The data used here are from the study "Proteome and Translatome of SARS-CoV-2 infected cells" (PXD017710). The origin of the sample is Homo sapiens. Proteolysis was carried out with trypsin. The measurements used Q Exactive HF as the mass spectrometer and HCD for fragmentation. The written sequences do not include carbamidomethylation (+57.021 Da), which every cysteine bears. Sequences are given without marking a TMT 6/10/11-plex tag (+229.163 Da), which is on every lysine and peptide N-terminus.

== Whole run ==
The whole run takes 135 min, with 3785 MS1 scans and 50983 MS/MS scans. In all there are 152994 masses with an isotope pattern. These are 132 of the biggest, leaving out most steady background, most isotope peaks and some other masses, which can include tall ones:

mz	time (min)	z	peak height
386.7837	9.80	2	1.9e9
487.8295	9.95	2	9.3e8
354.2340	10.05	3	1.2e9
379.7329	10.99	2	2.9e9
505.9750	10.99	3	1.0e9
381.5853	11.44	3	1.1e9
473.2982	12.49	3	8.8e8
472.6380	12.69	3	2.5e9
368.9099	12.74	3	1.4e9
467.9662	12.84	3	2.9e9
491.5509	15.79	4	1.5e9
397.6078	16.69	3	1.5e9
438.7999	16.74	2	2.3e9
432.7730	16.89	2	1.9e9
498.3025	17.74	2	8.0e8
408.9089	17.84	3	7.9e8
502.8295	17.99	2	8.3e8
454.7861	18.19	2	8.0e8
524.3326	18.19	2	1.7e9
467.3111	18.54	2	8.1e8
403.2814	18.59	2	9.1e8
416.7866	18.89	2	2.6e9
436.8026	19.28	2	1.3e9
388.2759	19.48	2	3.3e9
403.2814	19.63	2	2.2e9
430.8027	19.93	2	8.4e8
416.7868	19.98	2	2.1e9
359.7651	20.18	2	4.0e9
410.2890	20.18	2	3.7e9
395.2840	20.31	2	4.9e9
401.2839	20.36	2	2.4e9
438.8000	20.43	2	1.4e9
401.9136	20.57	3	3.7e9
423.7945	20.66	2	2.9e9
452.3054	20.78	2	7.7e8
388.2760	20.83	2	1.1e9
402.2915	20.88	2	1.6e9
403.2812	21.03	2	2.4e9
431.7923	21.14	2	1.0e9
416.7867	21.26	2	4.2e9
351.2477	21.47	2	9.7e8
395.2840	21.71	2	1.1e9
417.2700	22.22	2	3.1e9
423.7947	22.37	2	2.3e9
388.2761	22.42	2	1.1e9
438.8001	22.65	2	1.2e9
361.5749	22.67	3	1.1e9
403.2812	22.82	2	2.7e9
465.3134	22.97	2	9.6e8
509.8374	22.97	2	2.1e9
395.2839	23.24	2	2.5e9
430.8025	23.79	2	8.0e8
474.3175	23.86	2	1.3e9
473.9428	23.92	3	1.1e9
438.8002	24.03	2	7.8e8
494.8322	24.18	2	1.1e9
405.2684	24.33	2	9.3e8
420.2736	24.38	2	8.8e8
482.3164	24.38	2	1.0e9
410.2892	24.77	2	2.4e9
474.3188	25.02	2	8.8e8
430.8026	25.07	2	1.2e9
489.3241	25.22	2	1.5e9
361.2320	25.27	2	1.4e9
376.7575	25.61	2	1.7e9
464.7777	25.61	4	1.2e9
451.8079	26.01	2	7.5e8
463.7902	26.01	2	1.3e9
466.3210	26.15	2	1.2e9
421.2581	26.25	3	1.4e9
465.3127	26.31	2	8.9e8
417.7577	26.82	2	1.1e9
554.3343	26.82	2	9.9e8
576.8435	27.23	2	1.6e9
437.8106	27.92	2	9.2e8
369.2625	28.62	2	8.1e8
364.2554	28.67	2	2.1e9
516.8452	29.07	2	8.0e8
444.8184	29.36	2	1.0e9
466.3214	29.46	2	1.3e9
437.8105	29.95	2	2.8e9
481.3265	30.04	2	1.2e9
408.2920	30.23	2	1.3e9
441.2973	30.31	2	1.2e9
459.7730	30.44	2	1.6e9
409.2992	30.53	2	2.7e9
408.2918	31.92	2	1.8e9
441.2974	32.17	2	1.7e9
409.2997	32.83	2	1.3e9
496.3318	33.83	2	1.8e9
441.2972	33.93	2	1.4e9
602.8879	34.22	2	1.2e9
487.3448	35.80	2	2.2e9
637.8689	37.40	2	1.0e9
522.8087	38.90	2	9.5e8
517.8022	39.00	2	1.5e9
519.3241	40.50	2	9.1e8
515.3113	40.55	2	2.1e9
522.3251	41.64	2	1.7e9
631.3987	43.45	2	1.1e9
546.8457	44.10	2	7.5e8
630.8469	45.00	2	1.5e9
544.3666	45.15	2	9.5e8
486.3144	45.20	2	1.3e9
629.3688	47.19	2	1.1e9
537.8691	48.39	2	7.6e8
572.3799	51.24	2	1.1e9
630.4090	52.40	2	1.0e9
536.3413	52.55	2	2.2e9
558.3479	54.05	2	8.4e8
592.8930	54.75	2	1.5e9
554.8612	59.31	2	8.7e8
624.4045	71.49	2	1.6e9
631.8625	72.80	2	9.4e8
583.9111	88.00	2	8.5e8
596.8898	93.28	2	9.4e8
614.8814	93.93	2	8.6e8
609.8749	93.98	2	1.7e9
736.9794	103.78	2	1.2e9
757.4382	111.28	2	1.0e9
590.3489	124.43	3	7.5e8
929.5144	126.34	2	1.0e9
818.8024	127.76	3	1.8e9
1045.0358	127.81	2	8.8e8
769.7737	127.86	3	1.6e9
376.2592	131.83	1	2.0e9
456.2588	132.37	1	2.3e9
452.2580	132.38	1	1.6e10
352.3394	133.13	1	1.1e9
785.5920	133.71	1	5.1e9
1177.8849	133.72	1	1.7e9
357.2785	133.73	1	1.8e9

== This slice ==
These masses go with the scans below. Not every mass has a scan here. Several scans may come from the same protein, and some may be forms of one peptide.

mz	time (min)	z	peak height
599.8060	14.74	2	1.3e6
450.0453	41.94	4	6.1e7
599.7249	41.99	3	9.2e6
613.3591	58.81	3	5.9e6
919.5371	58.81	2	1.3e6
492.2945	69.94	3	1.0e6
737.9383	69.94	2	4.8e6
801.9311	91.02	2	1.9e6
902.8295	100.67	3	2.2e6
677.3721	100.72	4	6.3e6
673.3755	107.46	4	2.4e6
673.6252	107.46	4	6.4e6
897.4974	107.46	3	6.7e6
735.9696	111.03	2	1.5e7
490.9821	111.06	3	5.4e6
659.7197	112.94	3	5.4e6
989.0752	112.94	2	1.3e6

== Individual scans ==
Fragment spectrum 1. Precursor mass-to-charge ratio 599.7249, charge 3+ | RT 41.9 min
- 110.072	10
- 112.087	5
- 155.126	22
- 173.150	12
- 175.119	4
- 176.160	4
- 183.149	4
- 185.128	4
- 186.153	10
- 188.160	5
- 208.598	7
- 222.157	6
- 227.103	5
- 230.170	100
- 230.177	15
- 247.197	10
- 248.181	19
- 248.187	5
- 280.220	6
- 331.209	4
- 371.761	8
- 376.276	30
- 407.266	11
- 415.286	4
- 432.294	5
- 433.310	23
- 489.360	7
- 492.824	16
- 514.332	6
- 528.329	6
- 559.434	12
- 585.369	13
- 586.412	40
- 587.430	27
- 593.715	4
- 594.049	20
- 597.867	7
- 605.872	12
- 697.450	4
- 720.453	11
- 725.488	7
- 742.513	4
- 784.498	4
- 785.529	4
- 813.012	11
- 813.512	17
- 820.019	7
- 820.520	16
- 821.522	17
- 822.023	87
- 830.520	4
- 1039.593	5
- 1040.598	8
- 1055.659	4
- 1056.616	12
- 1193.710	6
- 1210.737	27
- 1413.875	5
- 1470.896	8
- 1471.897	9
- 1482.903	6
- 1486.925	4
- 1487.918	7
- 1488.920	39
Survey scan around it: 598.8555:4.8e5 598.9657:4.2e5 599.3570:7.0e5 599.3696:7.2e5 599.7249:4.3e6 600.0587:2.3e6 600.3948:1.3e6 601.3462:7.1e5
Fragment matches:
- imm R-NH3, 112.087
- intact tag, 230.170
- y4(2+), 371.761
- y1, 376.276
- b3(2+), 407.266
- y2, 489.360
- y6(2+), 492.824
- b5(2+), 528.329
- a1, 559.434
- y3, 586.412
- b1, 587.430
- precursor-H2O(3+), 593.715
- precursor-NH3(3+), 594.049
- b6-NH3(2+), 597.867
- y8(2+), 605.872
- y4-NH3, 725.488
- y4, 742.513
- a3, 785.529
- b5, 1055.659
- y8-NH3, 1193.710
- y8, 1210.737
Sequence: KPELERPIK 99%

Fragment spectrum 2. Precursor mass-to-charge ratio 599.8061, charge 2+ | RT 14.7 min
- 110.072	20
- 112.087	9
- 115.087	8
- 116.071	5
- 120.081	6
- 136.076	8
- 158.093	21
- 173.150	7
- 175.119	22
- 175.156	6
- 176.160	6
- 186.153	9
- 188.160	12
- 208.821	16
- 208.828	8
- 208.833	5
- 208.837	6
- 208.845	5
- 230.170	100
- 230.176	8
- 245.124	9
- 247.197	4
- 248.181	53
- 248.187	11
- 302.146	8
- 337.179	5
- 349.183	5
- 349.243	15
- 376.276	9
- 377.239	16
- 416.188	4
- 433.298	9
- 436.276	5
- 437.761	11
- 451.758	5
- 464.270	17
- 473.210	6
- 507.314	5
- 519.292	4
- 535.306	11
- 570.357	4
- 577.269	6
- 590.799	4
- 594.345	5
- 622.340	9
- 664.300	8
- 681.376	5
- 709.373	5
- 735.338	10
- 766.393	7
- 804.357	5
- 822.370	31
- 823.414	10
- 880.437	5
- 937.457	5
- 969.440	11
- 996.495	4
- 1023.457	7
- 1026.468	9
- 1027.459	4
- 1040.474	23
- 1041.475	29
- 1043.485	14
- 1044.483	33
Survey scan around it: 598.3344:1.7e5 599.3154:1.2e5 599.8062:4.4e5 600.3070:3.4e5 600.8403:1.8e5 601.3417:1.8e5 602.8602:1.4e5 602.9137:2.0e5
Fragment matches:
- imm R-NH3, 112.087
- imm F, 120.081
- y1-NH3, 158.093
- y1, 175.119
- intact tag, 230.170
- y2-NH3, 245.124
- y3-NH3, 302.146
- a1, 349.243
- b1, 377.239
- y5-NH3, 416.188
- a2, 436.276
- b2, 464.270
- y6-NH3, 473.210
- a3, 507.314
- b3, 535.306
- y7, 577.269
- precursor-H2O(2+), 590.799
- a4, 594.345
- b4, 622.340
- y8, 664.300
- a5, 681.376
- b5, 709.373
- y9, 735.338
- b6, 766.393
- y10-H2O, 804.357
- y10, 822.370
- b7, 823.414
- b8, 880.437
- b9, 937.457
Sequence: FSASSGGGGSR 99%

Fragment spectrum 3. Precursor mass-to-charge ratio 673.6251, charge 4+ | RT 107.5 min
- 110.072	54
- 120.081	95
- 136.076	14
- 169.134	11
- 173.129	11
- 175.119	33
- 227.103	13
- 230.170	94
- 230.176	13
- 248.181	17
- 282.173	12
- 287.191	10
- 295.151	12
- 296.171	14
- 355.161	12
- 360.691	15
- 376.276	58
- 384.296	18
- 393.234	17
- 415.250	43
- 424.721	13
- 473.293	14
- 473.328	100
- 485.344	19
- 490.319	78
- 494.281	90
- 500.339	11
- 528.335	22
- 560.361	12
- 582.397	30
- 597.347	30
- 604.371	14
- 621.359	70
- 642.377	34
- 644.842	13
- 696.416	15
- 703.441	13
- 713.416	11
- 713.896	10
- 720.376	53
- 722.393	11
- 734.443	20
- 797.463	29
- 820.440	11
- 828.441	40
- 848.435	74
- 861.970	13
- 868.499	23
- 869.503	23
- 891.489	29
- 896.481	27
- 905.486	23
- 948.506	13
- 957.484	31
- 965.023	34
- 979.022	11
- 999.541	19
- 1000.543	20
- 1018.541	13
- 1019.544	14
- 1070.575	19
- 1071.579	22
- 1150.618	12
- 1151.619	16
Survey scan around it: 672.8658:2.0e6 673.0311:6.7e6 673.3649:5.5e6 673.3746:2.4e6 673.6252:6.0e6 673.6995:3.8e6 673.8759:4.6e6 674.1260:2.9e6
Fragment matches:
- imm F, 120.081
- intact tag, 230.170
- b1, 287.191
- y1, 376.276
- b2, 415.250
- y2-NH3, 473.293
- y2, 490.319
- a3, 500.339
- b3, 528.335
- y3, 621.359
- b4, 642.377
- b5, 713.416
- b11(2+), 713.896
- y4, 734.443
- b6, 828.441
- b14(2+), 861.970
- b15-H2O(2+), 896.481
- b15(2+), 905.486
- b7, 957.484
- b16(2+), 979.022
- b8, 1070.575
- b8 M+1, 1071.579
- y8-NH3, 1150.618
- y8-NH3 M+1, 1151.619
Sequence: GQLNADEISLRPAQSFLMNK selected as M+1 99%

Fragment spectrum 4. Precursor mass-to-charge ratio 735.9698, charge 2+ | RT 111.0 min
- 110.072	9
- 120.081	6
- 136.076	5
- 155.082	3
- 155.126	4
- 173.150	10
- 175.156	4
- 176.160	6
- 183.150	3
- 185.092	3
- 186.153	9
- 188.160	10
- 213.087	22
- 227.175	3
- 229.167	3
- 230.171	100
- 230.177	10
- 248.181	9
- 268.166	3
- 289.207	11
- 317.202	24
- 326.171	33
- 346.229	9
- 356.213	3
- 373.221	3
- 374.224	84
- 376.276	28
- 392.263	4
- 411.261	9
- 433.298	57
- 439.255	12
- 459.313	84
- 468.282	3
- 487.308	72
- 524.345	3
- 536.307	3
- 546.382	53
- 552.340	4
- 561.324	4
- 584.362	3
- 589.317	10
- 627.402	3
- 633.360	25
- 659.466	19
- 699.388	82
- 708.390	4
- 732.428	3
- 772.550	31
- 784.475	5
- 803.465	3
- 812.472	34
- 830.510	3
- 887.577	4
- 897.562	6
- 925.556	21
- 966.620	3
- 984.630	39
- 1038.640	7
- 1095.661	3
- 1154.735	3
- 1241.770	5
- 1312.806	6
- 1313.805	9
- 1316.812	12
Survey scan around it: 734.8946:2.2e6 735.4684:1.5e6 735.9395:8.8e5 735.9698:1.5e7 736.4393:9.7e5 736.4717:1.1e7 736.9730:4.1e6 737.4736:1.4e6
Fragment matches:
- int(PD-CO), 185.092
- int(PD), 213.087
- int(LI), 227.175
- intact tag, 230.171
- int(GLP), 268.166
- a1, 289.207
- b1, 317.202
- int(LPD), 326.171
- a2, 346.229
- b2-H2O, 356.213
- b2, 374.224
- y1, 376.276
- y2, 433.298
- int(LPDL), 439.255
- a3, 459.313
- b3, 487.308
- y3, 546.382
- int(PDLIL), 552.340
- b4, 584.362
- y4, 659.466
- b5, 699.388
- y5, 772.550
- a6, 784.475
- b6, 812.472
- y6, 887.577
- a7, 897.562
- b7, 925.556
- y7-H2O, 966.620
- y7, 984.630
- b8, 1038.640
- b9, 1095.661
- y9, 1154.735
Sequence: SGLPDLILGK 99%

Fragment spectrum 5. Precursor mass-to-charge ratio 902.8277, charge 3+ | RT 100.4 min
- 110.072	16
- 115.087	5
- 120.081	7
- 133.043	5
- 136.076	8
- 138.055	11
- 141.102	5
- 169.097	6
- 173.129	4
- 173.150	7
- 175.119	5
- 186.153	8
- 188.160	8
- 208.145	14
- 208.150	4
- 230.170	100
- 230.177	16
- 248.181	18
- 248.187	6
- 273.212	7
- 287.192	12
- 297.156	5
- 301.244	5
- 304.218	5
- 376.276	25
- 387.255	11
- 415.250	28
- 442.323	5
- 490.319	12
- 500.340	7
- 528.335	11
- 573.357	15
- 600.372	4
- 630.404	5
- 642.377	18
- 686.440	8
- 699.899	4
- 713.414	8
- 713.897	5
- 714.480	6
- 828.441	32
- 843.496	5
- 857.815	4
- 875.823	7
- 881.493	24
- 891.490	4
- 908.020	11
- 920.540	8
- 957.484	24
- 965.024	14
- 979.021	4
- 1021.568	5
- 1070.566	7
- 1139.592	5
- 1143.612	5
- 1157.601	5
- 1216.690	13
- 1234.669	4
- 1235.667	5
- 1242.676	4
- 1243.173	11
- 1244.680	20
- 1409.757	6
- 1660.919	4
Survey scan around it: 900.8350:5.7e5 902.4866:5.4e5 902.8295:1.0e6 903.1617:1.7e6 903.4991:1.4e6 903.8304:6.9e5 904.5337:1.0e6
Fragment matches:
- imm F, 120.081
- intact tag, 230.170
- b1, 287.192
- int(PAQ), 297.156
- y1, 376.276
- a2, 387.255
- b2, 415.250
- y2, 490.319
- a3, 500.340
- b3, 528.335
- y3-CH4SO, 573.357
- b4, 642.377
- y4-CH4SO, 686.440
- b5, 713.414
- b11(2+), 713.897
- b6, 828.441
- precursor-CH4SO(3+), 881.493
- y6-CH4SO, 920.540
- b7, 957.484
- b16(2+), 979.021
- b8, 1070.566
- b9-H2O, 1139.592
- b9, 1157.601
- y9-CH4SO, 1216.690
- b11-NH3, 1409.757
Sequence: GQLNADEISLRPAQSFLM(ox)NK 99%

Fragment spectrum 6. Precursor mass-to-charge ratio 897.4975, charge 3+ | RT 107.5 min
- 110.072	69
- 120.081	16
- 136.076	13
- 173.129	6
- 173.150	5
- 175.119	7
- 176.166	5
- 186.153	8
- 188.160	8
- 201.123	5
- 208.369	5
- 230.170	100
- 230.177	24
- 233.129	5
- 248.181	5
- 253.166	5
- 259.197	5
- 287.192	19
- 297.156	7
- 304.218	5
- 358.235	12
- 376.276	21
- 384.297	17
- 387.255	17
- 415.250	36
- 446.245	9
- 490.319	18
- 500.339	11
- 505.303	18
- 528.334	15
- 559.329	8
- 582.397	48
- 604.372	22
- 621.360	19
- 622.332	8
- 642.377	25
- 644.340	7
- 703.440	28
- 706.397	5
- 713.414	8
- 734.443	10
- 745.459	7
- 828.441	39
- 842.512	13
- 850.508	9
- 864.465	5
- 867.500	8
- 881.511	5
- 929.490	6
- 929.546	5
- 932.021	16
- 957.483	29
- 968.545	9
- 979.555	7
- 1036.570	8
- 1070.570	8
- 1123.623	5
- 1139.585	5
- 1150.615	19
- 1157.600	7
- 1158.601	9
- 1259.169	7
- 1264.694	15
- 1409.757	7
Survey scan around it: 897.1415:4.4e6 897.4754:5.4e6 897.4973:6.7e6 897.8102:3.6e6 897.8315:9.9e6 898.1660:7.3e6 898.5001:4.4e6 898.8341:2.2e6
Compared with scan 5, the neutral mass is about 15.99 Da lighter. The peaks in common include that scan's b4, b5, b6, b7, b8, b9, y1 and y2.
Fragment matches:
- imm F, 120.081
- int(IS-CO), 173.129
- int(IS), 201.123
- intact tag, 230.170
- a1, 259.197
- b1, 287.192
- int(PAQ), 297.156
- y1, 376.276
- a2, 387.255
- b2, 415.250
- y2, 490.319
- a3, 500.339
- b3, 528.334
- y3, 621.360
- b4, 642.377
- int(PAQSFL), 644.340
- b5, 713.414
- y4, 734.443
- b6, 828.441
- y13(2+), 867.500
- y5, 881.511
- a7, 929.490
- y14(2+), 932.021
- b7, 957.483
- y6, 968.545
- b8, 1070.570
- b9-H2O, 1139.585
- y8-NH3, 1150.615
- b9, 1157.600
- b9 M+1, 1158.601
- y9, 1264.694
- b11-NH3, 1409.757
Sequence: GQLNADEISLRPAQSFLMNK 99%

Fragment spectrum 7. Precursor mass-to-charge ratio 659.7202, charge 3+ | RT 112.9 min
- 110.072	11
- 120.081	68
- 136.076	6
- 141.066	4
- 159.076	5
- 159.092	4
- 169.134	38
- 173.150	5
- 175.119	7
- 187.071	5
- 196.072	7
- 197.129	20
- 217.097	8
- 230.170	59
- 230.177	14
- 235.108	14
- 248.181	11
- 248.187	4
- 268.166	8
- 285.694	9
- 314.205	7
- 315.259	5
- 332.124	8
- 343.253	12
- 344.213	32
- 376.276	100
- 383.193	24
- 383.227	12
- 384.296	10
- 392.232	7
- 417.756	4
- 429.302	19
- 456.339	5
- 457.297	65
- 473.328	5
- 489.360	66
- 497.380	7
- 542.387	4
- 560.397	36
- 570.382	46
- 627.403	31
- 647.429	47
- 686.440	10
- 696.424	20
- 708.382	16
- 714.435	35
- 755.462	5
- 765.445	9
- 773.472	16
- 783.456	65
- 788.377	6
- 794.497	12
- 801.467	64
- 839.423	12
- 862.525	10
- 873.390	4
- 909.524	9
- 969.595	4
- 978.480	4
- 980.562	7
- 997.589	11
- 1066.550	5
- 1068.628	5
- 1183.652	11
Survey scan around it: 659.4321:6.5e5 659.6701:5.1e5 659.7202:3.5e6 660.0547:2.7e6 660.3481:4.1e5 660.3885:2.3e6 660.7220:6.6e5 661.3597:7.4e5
Fragment matches:
- imm F, 120.081
- int(SA-H2O), 141.066
- int(SA), 159.076
- int(PV-CO), 169.134
- int(AD), 187.071
- int(PV), 197.129
- int(FS-H2O), 217.097
- intact tag, 230.170
- int(FS), 235.108
- int(PVA), 268.166
- b1, 344.213
- y1, 376.276
- int(PVAD), 383.193
- a2, 429.302
- b2, 457.297
- y2, 489.360
- a3, 542.387
- y3, 560.397
- b3, 570.382
- b4, 627.403
- y4, 647.429
- a5, 686.440
- b5-H2O, 696.424
- b5, 714.435
- a6, 773.472
- b6-H2O, 783.456
- y5, 794.497
- b6, 801.467
- y6, 909.524
- a8, 969.595
- y7, 980.562
- b8, 997.589
- b9, 1068.628
- b10, 1183.652
Sequence: NIIGSSPVADFSAIK 99%

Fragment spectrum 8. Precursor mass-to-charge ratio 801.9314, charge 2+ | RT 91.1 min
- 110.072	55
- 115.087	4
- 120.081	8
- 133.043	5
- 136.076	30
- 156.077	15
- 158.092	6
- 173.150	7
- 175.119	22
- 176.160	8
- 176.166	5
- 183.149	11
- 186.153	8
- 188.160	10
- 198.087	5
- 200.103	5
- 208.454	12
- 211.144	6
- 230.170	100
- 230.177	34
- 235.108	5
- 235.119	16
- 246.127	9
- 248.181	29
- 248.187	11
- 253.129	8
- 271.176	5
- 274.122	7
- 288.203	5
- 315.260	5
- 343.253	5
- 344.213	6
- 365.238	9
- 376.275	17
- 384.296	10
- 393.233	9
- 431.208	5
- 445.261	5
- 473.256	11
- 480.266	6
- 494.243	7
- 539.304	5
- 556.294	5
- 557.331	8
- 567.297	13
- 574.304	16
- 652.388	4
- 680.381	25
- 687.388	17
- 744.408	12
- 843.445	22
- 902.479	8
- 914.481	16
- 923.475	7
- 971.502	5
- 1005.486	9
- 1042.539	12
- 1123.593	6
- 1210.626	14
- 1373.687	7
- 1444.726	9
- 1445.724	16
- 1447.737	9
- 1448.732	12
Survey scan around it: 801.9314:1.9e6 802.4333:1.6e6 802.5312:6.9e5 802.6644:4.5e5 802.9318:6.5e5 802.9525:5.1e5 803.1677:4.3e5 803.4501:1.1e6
Fragment matches:
- imm C(cam), 133.043
- imm Y, 136.076
- y1-NH3, 158.092
- y1, 175.119
- intact tag, 230.170
- y2-NH3, 271.176
- y2, 288.203
- a1, 365.238
- b1, 393.233
- y3-NH3, 431.208
- b2, 480.266
- a3, 539.304
- b3, 567.297
- a4, 652.388
- b4, 680.381
- b5, 843.445
- b6, 914.481
- y7, 923.475
- b7, 1042.539
- y9, 1123.593
- y10, 1210.626
Sequence: YSSLYAQLCLR 99%

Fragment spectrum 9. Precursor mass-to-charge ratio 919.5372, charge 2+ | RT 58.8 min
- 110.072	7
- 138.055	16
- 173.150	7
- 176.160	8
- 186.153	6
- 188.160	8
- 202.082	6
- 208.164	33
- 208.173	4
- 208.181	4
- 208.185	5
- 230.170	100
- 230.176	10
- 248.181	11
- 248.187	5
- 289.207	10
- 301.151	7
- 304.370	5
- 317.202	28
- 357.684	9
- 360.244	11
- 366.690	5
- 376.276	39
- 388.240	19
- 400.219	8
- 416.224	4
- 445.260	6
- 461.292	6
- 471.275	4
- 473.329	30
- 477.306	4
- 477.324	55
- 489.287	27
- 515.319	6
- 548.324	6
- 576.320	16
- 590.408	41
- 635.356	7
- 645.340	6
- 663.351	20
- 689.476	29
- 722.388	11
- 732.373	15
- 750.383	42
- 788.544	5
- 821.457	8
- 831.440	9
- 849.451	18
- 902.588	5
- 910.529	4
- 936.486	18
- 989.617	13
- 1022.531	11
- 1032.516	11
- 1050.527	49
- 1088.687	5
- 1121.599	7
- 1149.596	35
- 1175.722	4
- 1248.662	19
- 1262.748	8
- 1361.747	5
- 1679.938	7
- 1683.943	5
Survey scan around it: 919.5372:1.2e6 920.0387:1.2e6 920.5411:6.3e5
Fragment matches:
- int(SN), 202.082
- intact tag, 230.170
- a1, 289.207
- int(VSN), 301.151
- b1, 317.202
- a2, 360.244
- y1, 376.276
- b2, 388.240
- int(VSNV), 400.219
- a3, 461.292
- b3-H2O, 471.275
- y2, 477.324
- b3, 489.287
- a4, 548.324
- b4, 576.320
- y3, 590.408
- a5, 635.356
- b5-H2O, 645.340
- b5, 663.351
- y4, 689.476
- a6, 722.388
- b6-H2O, 732.373
- b6, 750.383
- y5, 788.544
- a7, 821.457
- b7-H2O, 831.440
- b7, 849.451
- y6, 902.588
- precursor-H2O(2+), 910.529
- b8, 936.486
- y7, 989.617
- a9, 1022.531
- b9-H2O, 1032.516
- b9, 1050.527
- y8, 1088.687
- a10, 1121.599
- b10, 1149.596
- y9, 1175.722
- b11, 1248.662
- y10, 1262.748
- b12, 1361.747
Sequence: SATSSSVSNVVITK 99%

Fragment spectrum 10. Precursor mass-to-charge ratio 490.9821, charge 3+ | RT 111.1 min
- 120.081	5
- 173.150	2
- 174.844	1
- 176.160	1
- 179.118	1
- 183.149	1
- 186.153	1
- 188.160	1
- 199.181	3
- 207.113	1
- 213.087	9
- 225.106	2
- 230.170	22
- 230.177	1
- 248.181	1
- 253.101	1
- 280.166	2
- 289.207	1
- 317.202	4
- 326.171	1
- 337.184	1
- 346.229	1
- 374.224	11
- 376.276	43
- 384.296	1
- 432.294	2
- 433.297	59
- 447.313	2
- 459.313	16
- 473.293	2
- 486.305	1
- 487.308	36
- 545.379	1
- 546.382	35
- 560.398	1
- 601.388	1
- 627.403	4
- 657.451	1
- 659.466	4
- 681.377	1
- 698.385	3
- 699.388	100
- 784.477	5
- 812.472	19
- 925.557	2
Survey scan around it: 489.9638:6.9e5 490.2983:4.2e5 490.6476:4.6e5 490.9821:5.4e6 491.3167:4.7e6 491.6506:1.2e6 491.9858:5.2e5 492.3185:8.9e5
Same neutral mass as scan 4, at another charge and at about the same time. Shared peaks include that scan's b3, b5, b6, b7, y1, y2, y3 and y4.
Fragment matches:
- int(PD), 213.087
- intact tag, 230.170
- a1, 289.207
- b1, 317.202
- int(LPD), 326.171
- a2, 346.229
- b2, 374.224
- y1, 376.276
- y2, 433.297
- a3, 459.313
- b3, 487.308
- y3, 546.382
- y4, 659.466
- b5-H2O, 681.377
- b5, 699.388
- a6, 784.477
- b6, 812.472
- b7, 925.557
Sequence: SGLPDLILGK 99%

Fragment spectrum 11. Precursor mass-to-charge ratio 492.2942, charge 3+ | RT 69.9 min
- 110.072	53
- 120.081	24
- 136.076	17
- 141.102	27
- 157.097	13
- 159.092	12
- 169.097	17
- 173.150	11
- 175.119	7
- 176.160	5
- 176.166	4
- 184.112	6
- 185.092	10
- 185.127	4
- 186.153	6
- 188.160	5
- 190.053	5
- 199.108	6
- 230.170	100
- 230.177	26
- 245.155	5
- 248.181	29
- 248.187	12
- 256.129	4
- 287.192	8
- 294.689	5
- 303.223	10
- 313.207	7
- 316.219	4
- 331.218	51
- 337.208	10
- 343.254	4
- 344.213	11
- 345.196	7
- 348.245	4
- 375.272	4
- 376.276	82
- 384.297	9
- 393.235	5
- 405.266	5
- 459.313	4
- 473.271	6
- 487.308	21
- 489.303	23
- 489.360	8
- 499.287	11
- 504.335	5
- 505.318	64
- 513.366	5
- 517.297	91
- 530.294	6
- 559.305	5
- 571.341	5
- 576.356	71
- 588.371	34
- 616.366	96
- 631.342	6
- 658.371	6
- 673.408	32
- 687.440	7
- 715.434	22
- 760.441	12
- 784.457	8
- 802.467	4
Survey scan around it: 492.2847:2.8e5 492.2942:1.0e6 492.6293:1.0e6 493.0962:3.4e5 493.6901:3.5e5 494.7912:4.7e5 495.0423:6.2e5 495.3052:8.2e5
Fragment matches:
- int(PA-CO), 141.102
- int(SP-CO), 157.097
- imm W, 159.092
- int(PA), 169.097
- int(SP), 185.092
- intact tag, 230.170
- int(SPA), 256.129
- a1, 303.223
- b1, 331.218
- y4(2+), 337.208
- y1, 376.276
- y2-H2O, 487.308
- a2, 489.303
- b2-H2O, 499.287
- y2, 505.318
- b2, 517.297
- y3, 576.356
- a3, 588.371
- b3, 616.366
- y4, 673.408
- a4, 687.440
- b4, 715.434
- y5, 760.441
- b5-H2O, 784.457
- b5, 802.467
Sequence: TWVVSPAEK 99%

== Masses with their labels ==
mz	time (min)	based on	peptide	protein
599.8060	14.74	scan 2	FSASSGGGGSR	EIF4G2
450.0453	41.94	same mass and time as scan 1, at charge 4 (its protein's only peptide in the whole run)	KPELERPIK	SLC7A5 (rests on one peptide)
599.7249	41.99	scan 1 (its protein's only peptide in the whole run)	KPELERPIK	SLC7A5 (rests on one peptide)
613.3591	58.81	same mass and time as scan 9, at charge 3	SATSSSVSNVVITK	EPS15
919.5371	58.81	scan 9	SATSSSVSNVVITK	EPS15
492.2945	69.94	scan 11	TWVVSPAEK	EPS15
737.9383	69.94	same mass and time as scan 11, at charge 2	TWVVSPAEK	EPS15
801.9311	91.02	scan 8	YSSLYAQLCLR	EIF4G2
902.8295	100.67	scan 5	GQLNADEISLRPAQSFLM(ox)NK	EIF4G2
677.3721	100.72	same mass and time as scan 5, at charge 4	GQLNADEISLRPAQSFLM(ox)NK	EIF4G2
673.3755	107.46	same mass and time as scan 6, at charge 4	GQLNADEISLRPAQSFLMNK	EIF4G2
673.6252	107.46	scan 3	GQLNADEISLRPAQSFLMNK selected as M+1	EIF4G2
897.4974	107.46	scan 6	GQLNADEISLRPAQSFLMNK	EIF4G2
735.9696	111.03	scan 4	SGLPDLILGK	EPS15
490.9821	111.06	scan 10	SGLPDLILGK	EPS15
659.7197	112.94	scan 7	NIIGSSPVADFSAIK	EPS15
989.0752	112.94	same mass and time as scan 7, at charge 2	NIIGSSPVADFSAIK	EPS15

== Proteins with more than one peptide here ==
- Scans 2, 3, 5, 6 and 8: 3 peptides of Eukaryotic translation initiation factor 4 gamma 2 (EIF4G2, P78344). These scans cover residues 13-23, 128-138 and 465-484 of its 907 residues.
- Scans 4, 7, 9, 10 and 11: 4 peptides of Epidermal growth factor receptor substrate 15 (EPS15, P42566). These scans cover residues 46-55, 217-225, 319-333 and 741-754 of its 896 residues.